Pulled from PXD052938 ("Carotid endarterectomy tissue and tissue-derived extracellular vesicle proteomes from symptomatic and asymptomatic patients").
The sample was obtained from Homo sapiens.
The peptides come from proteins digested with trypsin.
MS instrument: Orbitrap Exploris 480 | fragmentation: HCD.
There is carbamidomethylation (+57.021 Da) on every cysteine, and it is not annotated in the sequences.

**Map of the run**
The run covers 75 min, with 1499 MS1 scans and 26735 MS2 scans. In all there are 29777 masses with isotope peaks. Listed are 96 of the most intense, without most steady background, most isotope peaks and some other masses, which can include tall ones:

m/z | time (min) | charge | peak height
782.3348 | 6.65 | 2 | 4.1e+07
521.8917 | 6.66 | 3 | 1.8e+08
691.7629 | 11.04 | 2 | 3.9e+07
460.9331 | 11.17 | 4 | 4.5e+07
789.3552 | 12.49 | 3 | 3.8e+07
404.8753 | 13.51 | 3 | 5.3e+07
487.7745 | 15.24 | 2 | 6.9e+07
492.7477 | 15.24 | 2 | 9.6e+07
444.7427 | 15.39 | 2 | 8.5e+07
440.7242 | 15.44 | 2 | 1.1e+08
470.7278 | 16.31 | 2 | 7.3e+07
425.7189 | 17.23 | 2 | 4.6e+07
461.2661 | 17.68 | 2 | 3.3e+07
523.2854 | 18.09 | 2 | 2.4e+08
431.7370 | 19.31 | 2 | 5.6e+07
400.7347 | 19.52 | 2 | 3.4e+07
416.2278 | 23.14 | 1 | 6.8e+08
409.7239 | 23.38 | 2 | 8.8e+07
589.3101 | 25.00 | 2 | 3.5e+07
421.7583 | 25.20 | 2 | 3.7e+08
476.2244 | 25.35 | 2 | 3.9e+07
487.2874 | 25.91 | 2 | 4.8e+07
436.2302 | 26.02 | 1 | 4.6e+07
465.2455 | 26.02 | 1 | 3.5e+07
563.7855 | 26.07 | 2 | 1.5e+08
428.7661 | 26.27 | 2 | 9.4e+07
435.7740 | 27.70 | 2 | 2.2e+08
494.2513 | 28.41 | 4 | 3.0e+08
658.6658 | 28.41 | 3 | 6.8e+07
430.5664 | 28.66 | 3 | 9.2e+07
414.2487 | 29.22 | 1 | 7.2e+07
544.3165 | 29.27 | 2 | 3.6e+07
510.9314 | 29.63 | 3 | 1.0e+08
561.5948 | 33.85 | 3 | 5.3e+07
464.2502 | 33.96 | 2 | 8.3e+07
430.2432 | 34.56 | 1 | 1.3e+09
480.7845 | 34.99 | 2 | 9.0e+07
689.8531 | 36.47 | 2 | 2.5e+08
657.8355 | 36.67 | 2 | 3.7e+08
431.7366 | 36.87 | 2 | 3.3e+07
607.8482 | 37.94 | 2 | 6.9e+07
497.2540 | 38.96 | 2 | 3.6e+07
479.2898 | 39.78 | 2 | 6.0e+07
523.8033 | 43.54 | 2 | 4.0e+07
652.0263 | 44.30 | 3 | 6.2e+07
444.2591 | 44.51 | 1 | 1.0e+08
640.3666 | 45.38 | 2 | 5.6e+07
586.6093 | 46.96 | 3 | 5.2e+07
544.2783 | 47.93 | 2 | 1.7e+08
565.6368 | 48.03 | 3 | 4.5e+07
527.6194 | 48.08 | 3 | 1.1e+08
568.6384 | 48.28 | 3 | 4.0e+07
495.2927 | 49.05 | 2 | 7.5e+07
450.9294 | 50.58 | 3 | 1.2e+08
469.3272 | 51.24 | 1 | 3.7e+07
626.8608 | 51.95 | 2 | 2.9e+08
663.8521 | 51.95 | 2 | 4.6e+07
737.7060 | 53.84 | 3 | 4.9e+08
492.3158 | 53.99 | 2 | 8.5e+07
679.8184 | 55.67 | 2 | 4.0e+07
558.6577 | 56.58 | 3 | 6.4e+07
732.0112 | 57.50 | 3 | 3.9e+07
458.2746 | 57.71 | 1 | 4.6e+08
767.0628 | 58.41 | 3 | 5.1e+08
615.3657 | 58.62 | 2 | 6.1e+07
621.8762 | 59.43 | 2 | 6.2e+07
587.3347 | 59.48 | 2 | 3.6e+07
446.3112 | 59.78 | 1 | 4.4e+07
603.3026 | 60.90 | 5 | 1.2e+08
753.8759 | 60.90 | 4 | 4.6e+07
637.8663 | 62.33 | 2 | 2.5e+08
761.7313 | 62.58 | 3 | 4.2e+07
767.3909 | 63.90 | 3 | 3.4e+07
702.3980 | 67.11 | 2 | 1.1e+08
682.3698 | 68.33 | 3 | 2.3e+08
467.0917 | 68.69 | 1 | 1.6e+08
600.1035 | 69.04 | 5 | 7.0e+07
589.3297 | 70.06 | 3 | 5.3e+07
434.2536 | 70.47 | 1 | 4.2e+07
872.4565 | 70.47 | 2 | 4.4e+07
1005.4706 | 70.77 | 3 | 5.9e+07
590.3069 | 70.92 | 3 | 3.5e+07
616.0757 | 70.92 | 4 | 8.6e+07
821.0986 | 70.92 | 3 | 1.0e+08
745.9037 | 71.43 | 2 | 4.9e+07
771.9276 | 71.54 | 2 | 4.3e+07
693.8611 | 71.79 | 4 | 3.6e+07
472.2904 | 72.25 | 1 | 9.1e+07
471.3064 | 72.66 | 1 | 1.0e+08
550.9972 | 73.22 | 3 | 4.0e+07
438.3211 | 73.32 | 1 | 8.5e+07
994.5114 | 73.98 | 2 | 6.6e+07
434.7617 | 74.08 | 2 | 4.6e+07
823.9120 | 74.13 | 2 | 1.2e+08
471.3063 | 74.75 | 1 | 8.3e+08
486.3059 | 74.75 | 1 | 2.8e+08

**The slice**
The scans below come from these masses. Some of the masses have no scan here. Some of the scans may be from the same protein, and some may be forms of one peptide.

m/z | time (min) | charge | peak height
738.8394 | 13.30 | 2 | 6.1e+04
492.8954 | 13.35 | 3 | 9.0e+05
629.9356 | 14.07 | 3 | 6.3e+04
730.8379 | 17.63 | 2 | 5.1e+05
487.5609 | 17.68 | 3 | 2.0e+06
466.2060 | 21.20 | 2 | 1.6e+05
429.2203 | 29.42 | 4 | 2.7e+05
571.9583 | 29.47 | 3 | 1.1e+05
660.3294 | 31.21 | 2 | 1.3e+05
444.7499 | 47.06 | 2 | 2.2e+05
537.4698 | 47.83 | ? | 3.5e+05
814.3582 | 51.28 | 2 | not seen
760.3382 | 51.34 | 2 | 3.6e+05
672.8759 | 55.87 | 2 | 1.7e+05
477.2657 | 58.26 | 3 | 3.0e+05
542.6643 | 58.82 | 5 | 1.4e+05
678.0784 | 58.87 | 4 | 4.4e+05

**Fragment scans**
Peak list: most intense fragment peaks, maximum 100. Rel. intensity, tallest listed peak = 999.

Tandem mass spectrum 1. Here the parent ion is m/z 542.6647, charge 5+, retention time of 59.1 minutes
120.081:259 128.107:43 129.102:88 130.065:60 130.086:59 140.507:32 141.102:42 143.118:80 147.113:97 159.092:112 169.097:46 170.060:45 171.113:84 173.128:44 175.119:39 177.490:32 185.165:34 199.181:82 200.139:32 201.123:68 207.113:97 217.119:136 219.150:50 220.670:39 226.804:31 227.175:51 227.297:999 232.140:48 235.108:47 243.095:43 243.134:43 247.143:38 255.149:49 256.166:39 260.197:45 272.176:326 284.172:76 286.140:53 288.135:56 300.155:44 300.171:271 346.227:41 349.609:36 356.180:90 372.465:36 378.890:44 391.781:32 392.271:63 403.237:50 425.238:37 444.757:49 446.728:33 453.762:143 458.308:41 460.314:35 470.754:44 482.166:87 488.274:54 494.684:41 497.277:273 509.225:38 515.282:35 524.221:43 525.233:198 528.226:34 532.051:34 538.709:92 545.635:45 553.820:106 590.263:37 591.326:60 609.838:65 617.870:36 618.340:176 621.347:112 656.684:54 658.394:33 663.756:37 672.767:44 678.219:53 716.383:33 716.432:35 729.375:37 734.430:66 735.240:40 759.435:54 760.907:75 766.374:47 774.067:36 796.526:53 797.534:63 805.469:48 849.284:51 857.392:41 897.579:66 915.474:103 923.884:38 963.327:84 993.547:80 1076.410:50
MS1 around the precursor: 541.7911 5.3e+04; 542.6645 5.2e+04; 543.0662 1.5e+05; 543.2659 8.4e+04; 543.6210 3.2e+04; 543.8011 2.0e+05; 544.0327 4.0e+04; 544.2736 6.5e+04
First choice: M(+15.99)HDYDGNNLLDGLELSTAITHVHK, 99%
Peak identities: 129.102 is y1-H2O, 130.086 is y1-NH3, 147.113 is y1, 284.172 is y2, 286.140 is int(LDG), 300.155 is int(GLE), 403.237 is y7++, 444.757 is y8-H2O++, 453.762 is y8++, 482.166 is b8++, 488.274 is y9-H2O++, 497.277 is y9++, 538.709 is b9++, 553.820 is y10++, 618.340 is y11++, 621.347 is y5, 672.767 is b12-NH3++, 678.219 is b5, 734.430 is y6, 735.240 is b6, 760.907 is y14++, 805.469 is y7, 849.284 is b7, 963.327 is b8, 993.547 is y9, 1076.410 is b9

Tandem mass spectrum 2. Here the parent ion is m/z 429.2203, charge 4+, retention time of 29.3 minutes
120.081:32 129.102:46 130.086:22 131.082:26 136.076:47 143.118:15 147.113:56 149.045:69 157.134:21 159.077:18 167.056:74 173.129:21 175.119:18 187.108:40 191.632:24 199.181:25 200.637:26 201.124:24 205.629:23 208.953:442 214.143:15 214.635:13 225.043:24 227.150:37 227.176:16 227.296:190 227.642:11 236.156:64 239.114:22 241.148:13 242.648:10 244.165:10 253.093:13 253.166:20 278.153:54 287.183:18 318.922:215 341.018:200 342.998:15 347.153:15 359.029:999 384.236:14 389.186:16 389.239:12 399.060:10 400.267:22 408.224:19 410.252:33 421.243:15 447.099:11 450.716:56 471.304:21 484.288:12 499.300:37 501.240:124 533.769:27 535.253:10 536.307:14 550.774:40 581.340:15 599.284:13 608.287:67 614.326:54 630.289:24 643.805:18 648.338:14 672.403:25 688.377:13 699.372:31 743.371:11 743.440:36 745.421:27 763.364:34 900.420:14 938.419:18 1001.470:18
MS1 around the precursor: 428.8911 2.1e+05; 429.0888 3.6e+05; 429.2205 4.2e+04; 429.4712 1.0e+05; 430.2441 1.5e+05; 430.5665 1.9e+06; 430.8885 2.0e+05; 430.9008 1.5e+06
First choice: LRGTADVTHDLQEMK, 99%
Peak identities: 129.102 is y1-H2O, 130.086 is y1-NH3, 147.113 is y1, 205.629 is b4-H2O++, 214.635 is b4++, 241.148 is b5-H2O++, 253.166 is b2-NH3, 278.153 is y2, 389.186 is y3-H2O, 410.252 is b4-H2O, 450.716 is y7++, 471.304 is a5, 499.300 is b5, 501.240 is y8++, 533.769 is b10++, 535.253 is y4, 550.774 is y9++, 599.284 is y10-H2O++, 608.287 is y10++, 614.326 is b6, 643.805 is y11++, 648.338 is y5, 763.364 is y6, 900.420 is y7, 1001.470 is y8

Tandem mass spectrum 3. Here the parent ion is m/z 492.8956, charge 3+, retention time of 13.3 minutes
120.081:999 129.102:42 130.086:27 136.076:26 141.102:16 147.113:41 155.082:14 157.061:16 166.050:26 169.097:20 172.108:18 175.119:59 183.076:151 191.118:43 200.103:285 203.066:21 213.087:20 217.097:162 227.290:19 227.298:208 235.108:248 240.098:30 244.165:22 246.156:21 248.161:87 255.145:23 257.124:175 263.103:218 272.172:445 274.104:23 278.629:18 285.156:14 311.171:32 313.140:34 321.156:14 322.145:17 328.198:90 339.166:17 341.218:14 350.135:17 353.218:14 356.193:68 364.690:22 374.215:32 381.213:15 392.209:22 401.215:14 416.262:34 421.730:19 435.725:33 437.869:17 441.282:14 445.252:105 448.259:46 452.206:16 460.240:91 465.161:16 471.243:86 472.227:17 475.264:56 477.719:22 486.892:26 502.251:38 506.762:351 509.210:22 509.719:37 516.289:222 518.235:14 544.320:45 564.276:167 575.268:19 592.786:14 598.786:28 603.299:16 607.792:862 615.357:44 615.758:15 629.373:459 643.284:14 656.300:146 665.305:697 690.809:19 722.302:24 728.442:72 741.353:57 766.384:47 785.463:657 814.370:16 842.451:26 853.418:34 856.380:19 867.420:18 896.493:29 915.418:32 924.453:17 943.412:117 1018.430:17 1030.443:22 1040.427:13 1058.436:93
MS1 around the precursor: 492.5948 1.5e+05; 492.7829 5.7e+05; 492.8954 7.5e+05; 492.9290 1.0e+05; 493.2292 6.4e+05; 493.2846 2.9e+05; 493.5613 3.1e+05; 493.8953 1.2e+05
First choice: FDSDAASPREEPR, 99%
Peak identities: 120.081 is imm(F), 175.119 is y1, 203.066 is int(DS), 235.108 is a2, 255.145 is y2-NH3, 263.103 is b2, 272.172 is y2, 274.104 is int(SDA), 350.135 is b3, 392.209 is y6++, 401.215 is y3, 435.725 is y7++, 465.161 is b4, 471.243 is y8++, 486.892 is prec-H2O+++, 506.762 is y9++, 564.276 is y10++, 598.786 is y11-H2O++, 607.792 is y11++, 656.300 is y12-H2O++, 665.305 is y12++, 766.384 is y6-NH3, 853.418 is y7-NH3, 924.453 is y8-NH3
Probably mixed in: AQGVLAAQAR, charge 2, m/z 492.78; its peaks: 200.103 is b2, 246.156 is y2, 257.124 is b3, 356.193 is b4, 374.215 is y3, 445.252 is y4, 516.289 is y5, 629.373 is y6, 728.442 is y7, 785.463 is y8

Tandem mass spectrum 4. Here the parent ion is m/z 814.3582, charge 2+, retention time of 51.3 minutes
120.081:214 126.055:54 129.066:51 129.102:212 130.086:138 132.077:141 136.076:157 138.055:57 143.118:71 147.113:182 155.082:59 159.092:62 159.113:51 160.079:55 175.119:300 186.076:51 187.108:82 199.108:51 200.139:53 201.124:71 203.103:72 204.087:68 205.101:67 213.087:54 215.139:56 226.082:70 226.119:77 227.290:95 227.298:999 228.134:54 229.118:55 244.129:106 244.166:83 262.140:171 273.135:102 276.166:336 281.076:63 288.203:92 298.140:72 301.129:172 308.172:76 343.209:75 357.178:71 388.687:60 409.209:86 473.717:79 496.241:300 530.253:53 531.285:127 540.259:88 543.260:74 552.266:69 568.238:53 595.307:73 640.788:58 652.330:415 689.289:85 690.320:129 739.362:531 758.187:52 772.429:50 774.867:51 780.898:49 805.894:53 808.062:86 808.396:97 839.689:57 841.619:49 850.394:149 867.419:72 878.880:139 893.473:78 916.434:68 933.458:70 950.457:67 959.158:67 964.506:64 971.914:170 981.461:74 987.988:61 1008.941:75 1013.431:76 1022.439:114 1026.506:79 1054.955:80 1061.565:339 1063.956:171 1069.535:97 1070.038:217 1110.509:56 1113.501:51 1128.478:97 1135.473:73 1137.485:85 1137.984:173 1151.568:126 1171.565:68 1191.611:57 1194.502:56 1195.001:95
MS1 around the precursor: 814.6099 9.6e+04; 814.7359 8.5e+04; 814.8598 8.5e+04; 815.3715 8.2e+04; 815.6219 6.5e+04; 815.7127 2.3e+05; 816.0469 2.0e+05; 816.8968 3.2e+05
First choice: EADTTENQSGVSFDK, 99%
Peak identities: 120.081 is imm(F), 129.102 is y1-H2O, 130.086 is y1-NH3, 147.113 is y1, 244.129 is y2-H2O, 262.140 is y2, 409.209 is y3, 496.241 is y4, 595.307 is y5, 652.330 is y6, 739.362 is y7, 850.394 is y8-NH3, 867.419 is y8, 981.461 is y9, 1110.509 is y10

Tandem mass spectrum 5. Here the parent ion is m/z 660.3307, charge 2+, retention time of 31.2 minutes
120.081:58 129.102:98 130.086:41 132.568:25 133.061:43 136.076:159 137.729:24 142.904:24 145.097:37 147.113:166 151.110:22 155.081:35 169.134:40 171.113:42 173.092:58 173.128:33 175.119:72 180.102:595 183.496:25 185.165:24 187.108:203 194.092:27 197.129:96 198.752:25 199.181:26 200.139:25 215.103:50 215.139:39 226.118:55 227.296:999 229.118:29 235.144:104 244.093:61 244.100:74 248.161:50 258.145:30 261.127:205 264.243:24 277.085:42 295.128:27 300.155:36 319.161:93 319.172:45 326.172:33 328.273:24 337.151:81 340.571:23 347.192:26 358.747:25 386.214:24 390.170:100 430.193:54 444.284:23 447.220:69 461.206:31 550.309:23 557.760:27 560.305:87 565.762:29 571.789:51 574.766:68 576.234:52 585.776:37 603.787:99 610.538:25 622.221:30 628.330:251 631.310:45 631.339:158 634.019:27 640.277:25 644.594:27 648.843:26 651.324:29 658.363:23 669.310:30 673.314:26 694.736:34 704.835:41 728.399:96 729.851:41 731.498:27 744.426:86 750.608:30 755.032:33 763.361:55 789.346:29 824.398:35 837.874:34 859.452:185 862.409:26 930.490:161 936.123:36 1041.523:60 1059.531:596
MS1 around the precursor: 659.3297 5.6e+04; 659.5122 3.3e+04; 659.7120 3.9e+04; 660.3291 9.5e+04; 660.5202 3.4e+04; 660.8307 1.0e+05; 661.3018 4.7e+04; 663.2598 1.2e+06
First choice: LM(+15.99)EADIAIQGDK, 99%
Peak identities: 129.102 is y1-H2O, 130.086 is y1-NH3, 147.113 is y1, 197.129 is b2-CH4SO, 261.127 is b2, 300.155 is int(ADI), 319.161 is y3, 326.172 is b3-CH4SO, 390.170 is b3, 430.193 is y4-NH3, 447.220 is y4, 461.206 is b4, 560.305 is y5, 571.789 is y11-CH4SO++, 576.234 is b5, 603.787 is y11++, 628.330 is prec-CH4SO++, 631.339 is y6, 651.324 is prec-H2O++, 744.426 is y7, 859.452 is y8, 930.490 is y9, 1041.523 is y10-H2O, 1059.531 is y10

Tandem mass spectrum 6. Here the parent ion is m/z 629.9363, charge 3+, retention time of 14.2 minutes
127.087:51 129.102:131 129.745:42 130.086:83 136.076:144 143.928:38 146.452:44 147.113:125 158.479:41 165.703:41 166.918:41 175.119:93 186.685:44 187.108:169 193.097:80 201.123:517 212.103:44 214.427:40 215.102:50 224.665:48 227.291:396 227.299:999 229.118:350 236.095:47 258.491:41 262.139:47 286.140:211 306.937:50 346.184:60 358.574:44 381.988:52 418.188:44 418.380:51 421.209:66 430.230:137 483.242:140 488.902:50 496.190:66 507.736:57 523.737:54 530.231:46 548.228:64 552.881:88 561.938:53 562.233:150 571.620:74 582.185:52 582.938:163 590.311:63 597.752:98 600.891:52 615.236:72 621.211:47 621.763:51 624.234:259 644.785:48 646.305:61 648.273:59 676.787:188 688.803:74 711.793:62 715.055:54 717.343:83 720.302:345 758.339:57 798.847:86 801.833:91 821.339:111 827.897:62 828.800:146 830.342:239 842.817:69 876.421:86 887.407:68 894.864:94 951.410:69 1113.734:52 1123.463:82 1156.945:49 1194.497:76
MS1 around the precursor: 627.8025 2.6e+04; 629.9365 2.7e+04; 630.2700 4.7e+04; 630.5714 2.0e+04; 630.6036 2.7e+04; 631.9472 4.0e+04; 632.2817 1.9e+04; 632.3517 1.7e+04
First choice: VEGYSGTAGDSM(+15.99)AYHNGR, 99%
Peak identities: 136.076 is imm(Y), 175.119 is y1, 201.123 is a2, 229.118 is b2, 286.140 is b3, 346.184 is y3, 483.242 is y4, 530.231 is y10-CH4SO++, 562.233 is y10++, 597.752 is y11++, 644.785 is y13-CH4SO++, 646.305 is y5, 648.273 is y12++, 676.787 is y13++, 711.793 is y14-NH3++, 717.343 is y6, 720.302 is y14++, 801.833 is y15++, 821.339 is y16-H2O++, 830.342 is y16++, 887.407 is y8-CH4SO, 894.864 is y17++, 951.410 is y8, 1123.463 is y10, 1194.497 is y11

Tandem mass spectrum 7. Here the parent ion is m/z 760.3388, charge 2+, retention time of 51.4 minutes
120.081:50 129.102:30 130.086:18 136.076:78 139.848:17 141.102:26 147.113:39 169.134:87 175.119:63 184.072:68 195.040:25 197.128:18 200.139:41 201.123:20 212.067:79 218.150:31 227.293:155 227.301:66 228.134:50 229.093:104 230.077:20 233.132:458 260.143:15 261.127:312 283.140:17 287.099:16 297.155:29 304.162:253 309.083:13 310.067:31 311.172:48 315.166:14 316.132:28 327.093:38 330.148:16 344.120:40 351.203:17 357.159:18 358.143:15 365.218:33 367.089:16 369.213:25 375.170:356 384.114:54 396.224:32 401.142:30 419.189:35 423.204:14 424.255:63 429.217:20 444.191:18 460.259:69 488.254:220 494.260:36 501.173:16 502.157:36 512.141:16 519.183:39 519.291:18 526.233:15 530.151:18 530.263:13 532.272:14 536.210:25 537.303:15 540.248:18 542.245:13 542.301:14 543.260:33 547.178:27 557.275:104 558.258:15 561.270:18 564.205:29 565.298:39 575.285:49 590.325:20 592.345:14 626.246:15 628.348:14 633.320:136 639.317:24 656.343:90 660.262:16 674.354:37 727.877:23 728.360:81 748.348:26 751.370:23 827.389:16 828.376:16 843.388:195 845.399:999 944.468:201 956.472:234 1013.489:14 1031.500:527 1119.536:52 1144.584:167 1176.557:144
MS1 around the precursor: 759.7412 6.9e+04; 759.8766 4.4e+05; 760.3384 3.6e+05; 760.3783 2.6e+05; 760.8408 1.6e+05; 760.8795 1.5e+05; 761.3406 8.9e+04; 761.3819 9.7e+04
First choice: NNDGYIDYAEFAK, 99%
Peak identities: 120.081 is imm(F), 129.102 is y1-H2O, 130.086 is y1-NH3, 136.076 is imm(Y), 147.113 is y1, 200.139 is y2-H2O, 201.123 is y2-NH3, 212.067 is b2-NH3, 218.150 is y2, 229.093 is b2, 287.099 is int(NDG), 327.093 is b3-NH3, 344.120 is b3, 365.218 is y3, 384.114 is b4-NH3, 401.142 is b4, 494.260 is y4, 536.210 is a5, 547.178 is b5-NH3, 564.205 is b5, 565.298 is y5, 660.262 is b6-NH3, 728.360 is y6, 843.388 is y7, 956.472 is y8, 1119.536 is y9, 1176.557 is y10
Probably mixed in: M(+15.99)INLSVPDTIDER, charge 2, m/z 759.88; its peaks: 175.119 is y1, 261.127 is b2, 304.162 is y2, 375.170 is b3, 419.189 is y3, 488.254 is b4, 532.272 is y4, 575.285 is b5, 633.320 is y5, 674.354 is b6, 748.348 is y6, 845.399 is y7, 944.468 is y8, 1031.500 is y9, 1144.584 is y10

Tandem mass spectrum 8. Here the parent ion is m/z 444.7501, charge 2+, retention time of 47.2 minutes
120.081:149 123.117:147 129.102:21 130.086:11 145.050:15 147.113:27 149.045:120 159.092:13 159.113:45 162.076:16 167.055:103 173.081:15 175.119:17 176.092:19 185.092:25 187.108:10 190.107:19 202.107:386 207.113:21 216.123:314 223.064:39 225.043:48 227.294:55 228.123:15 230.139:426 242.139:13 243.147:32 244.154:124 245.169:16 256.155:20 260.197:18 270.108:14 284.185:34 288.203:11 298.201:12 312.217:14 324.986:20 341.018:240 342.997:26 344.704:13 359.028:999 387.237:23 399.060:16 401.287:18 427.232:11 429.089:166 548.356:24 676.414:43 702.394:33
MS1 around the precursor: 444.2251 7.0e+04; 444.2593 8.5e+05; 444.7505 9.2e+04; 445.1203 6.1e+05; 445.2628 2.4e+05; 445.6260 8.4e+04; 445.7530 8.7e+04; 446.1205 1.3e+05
First choice: DPGAFLIR, 90%
Peak identities: 120.081 is imm(F), 175.119 is y1, 185.092 is a2, 270.108 is b3, 288.203 is y2, 387.237 is y7++, 401.287 is y3, 548.356 is y4, 676.414 is y6

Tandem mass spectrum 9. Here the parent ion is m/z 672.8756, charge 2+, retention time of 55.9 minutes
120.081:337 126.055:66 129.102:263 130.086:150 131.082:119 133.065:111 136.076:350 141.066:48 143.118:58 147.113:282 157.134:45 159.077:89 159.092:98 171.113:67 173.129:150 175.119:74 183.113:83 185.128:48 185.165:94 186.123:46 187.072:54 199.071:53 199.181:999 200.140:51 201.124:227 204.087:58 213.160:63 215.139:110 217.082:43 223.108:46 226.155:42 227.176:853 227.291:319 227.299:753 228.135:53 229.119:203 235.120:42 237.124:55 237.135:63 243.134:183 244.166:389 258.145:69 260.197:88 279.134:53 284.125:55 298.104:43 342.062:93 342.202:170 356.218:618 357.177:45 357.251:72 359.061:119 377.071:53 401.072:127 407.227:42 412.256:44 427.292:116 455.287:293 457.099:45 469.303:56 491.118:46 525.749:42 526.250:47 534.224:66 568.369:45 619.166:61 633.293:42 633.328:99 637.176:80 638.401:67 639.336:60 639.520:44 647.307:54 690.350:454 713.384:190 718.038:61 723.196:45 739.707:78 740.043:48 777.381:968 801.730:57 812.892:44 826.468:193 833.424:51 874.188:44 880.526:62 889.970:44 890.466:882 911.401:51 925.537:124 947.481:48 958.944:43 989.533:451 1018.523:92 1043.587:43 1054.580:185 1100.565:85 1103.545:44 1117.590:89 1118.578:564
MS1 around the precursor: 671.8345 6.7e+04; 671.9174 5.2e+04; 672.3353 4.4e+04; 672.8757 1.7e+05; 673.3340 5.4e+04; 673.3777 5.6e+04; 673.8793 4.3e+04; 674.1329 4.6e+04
First choice: LLEVLSGEM(+15.99)LPK, 99%
Peak identities: 129.102 is y1-H2O, 130.086 is y1-NH3, 147.113 is y1, 159.077 is int(GE-CO), 173.129 is int(LS-CO), 183.113 is int(LS-H2O), 185.165 is int(VL-CO), 187.072 is int(GE), 199.181 is a2, 201.124 is int(LS), 213.160 is int(VL), 215.139 is int(LE-CO), 226.155 is y2-H2O, 227.176 is b2, 229.119 is int(EV), 243.134 is int(LE), 244.166 is y2, 258.145 is int(LSG), 342.202 is int(LEV), 356.218 is b3, 357.251 is y3, 427.292 is a4, 455.287 is b4, 568.369 is b5, 633.328 is y5, 690.350 is y6, 713.384 is y7-CH4SO, 777.381 is y7, 826.468 is y8-CH4SO, 890.466 is y8, 925.537 is y9-CH4SO, 989.533 is y9, 1054.580 is y10-CH4SO, 1100.565 is y10-H2O, 1118.578 is y10

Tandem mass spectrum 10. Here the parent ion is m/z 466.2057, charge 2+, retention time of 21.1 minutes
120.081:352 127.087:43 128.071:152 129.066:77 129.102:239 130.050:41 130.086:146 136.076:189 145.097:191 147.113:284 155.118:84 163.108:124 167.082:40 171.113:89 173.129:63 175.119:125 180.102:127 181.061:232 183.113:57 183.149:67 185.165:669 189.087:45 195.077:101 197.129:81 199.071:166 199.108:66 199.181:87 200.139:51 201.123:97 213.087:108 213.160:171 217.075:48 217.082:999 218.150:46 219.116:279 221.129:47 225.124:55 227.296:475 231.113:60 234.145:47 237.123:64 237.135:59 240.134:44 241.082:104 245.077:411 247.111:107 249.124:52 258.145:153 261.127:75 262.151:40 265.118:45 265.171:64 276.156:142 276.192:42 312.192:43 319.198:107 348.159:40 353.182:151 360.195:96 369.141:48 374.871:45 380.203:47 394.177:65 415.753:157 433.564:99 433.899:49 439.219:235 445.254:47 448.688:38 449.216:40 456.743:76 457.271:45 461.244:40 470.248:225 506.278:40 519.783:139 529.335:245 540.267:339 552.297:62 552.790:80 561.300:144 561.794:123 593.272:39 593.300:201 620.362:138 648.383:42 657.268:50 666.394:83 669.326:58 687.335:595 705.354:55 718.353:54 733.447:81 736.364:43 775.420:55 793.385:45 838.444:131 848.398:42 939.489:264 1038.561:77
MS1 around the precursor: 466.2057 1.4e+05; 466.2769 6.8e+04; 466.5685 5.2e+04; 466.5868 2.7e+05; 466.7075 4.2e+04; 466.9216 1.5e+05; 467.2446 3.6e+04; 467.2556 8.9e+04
First choice: DEFTYEK, 99%
Peak identities: 120.081 is imm(F), 129.102 is y1-H2O, 130.086 is y1-NH3, 136.076 is imm(Y), 147.113 is y1, 217.082 is a2, 245.077 is b2, 258.145 is y2-H2O, 276.156 is y2, 439.219 is y3, 540.267 is y4, 669.326 is y5-H2O, 687.335 is y5
Probably mixed in: VIM(+15.99)VTGDHPITAK, charge 3, m/z 466.59; its peaks: 213.160 is b2, 218.150 is y2, 319.198 is y3, 360.195 is b3, 529.335 is y5, 666.394 is y6, 838.444 is y8, 939.489 is y9, 1038.561 is y10

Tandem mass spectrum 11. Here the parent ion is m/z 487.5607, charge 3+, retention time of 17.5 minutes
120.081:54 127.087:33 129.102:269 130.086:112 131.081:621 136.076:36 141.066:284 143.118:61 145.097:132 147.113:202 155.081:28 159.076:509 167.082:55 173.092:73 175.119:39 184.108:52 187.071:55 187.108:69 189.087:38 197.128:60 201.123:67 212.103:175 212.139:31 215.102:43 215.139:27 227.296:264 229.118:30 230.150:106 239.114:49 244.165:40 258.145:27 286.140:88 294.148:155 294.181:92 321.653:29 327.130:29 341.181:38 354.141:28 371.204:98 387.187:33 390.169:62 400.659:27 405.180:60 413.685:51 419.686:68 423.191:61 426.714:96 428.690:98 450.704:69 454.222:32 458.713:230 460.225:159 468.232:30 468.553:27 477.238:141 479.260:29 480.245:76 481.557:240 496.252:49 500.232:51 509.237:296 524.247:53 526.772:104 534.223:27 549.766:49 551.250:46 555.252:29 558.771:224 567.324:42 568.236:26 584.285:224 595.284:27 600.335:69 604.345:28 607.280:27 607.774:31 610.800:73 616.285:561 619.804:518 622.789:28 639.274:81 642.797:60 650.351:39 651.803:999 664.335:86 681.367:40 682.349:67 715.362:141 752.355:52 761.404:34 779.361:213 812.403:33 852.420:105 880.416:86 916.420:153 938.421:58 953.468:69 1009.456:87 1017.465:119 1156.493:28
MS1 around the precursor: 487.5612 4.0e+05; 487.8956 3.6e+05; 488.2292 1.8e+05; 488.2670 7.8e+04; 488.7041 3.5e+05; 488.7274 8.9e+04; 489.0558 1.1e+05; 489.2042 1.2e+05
First choice: GTADVTHDLQEM(+15.99)K, 99%
Peak identities: 129.102 is y1-H2O, 130.086 is y1-NH3, 131.081 is a2, 141.066 is b2-H2O, 145.097 is int(TA-CO), 147.113 is y1, 155.081 is int(TA-H2O), 159.076 is b2, 173.092 is int(TA), 187.071 is int(AD), 187.108 is int(DV-CO), 201.123 is int(VT), 215.102 is int(DV), 229.118 is int(DL), 230.150 is y2-CH4SO, 239.114 is int(TH), 286.140 is int(ADV), 294.148 is y2, 327.130 is b4-H2O, 354.141 is int(THD), 387.187 is int(TADV), 390.169 is b8-H2O++, 405.180 is y3-H2O, 423.191 is y3, 426.714 is y7-CH4SO++, 458.713 is y7++, 468.553 is y12+++, 477.238 is y8-CH4SO++, 481.557 is prec-H2O+++, 500.232 is y8-H2O++, 509.237 is y8++, 526.772 is y9-CH4SO++, 534.223 is y4-NH3, 549.766 is y9-H2O++, 551.250 is y4, 558.771 is y9++, 584.285 is y10-CH4SO++, 600.335 is y5-CH4SO, 607.280 is y10-H2O++, 607.774 is y10-NH3++, 616.285 is y10++, 619.804 is y11-CH4SO++, 642.797 is y11-H2O++, 651.803 is y11++, 664.335 is y5, 715.362 is y6-CH4SO, 779.361 is y6, 852.420 is y7-CH4SO, 916.420 is y7, 953.468 is y8-CH4SO, 1017.465 is y8

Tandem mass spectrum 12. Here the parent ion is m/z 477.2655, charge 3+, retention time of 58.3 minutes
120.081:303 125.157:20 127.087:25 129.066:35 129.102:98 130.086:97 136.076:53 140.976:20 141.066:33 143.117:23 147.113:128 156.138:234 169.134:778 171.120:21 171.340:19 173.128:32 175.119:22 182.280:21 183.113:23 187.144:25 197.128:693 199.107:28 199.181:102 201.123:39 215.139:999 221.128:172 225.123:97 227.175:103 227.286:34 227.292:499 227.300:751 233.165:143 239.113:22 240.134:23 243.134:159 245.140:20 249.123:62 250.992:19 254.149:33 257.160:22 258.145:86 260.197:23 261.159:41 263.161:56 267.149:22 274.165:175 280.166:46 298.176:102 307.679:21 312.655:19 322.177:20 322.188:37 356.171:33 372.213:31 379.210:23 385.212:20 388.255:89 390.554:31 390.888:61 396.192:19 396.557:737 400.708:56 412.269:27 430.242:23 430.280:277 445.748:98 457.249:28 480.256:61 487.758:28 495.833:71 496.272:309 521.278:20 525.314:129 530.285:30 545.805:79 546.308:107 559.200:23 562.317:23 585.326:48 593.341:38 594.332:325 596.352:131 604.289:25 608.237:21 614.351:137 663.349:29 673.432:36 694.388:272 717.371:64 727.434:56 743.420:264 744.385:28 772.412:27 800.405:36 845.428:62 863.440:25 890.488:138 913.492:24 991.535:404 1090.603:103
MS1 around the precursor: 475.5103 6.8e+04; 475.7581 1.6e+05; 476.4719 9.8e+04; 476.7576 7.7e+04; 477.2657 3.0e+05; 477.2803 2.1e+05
First choice: ELPVTFFAHLQK, 99%
Peak identities: 120.081 is imm(F), 129.102 is y1-H2O, 130.086 is y1-NH3, 147.113 is y1, 215.139 is a2, 225.123 is b2-H2O, 243.134 is b2, 257.160 is y2-H2O, 258.145 is y2-NH3, 263.161 is y4++, 280.166 is int(PVT-H2O), 298.176 is int(PVT), 322.177 is b3-H2O, 322.188 is int(AHL), 356.171 is int(FAH), 372.213 is y6++, 379.210 is int(HLQ), 388.255 is y3, 396.192 is int(TFF), 396.557 is y10+++, 445.748 is y7++, 487.758 is y8-NH3++, 496.272 is y8++, 525.314 is y4, 545.805 is y9++, 546.308 is y9++ isotope, 585.326 is y10-H2O++, 594.332 is y10++, 596.352 is y5, 663.349 is int(PVTFFA), 743.420 is y6, 890.488 is y7, 991.535 is y8, 1090.603 is y9

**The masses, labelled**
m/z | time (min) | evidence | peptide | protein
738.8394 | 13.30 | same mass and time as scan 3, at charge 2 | FDSDAASPREEPR | HLA-B
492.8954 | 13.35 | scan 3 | FDSDAASPREEPR | HLA-B
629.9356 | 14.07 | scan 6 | VEGYSGTAGDSM(+15.99)AYHNGR | TNC
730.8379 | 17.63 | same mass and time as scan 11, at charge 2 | GTADVTHDLQEM(+15.99)K | SLC2A1
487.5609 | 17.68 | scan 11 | GTADVTHDLQEM(+15.99)K | SLC2A1
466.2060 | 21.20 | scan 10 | DEFTYEK | RNF13
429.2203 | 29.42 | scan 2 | LRGTADVTHDLQEMK | SLC2A1
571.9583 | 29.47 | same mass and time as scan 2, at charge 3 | LRGTADVTHDLQEMK | SLC2A1
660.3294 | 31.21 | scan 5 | LM(+15.99)EADIAIQGDK | SPTB
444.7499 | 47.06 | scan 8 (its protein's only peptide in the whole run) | DPGAFLIR | TNS2 (rests on one peptide)
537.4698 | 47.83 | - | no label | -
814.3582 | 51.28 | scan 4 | EADTTENQSGVSFDK | ATP1A1
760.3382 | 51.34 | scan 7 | NNDGYIDYAEFAK | MCFD2
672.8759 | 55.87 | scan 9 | LLEVLSGEM(+15.99)LPK | SPTB
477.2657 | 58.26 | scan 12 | ELPVTFFAHLQK | LRRC25
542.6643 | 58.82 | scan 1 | M(+15.99)HDYDGNNLLDGLELSTAITHVHK | MCFD2
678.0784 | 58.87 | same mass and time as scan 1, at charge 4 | M(+15.99)HDYDGNNLLDGLELSTAITHVHK | MCFD2

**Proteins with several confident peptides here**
- Scans 1 and 7: 2 peptides of Multiple coagulation factor deficiency protein 2 (MCFD2, Q8NI22). These scans cover residues 79-102 and 131-143 of its 146 residues.
- Scans 2 and 11: 2 peptides of Solute carrier family 2, facilitated glucose transporter member 1 (SLC2A1, P11166). These scans cover residues 231-245 of its 492 residues.
- Scans 5 and 9: 2 peptides of Spectrin beta chain, erythrocytic (SPTB, P11277). These scans cover residues 91-102 and 572-583 of its 2137 residues.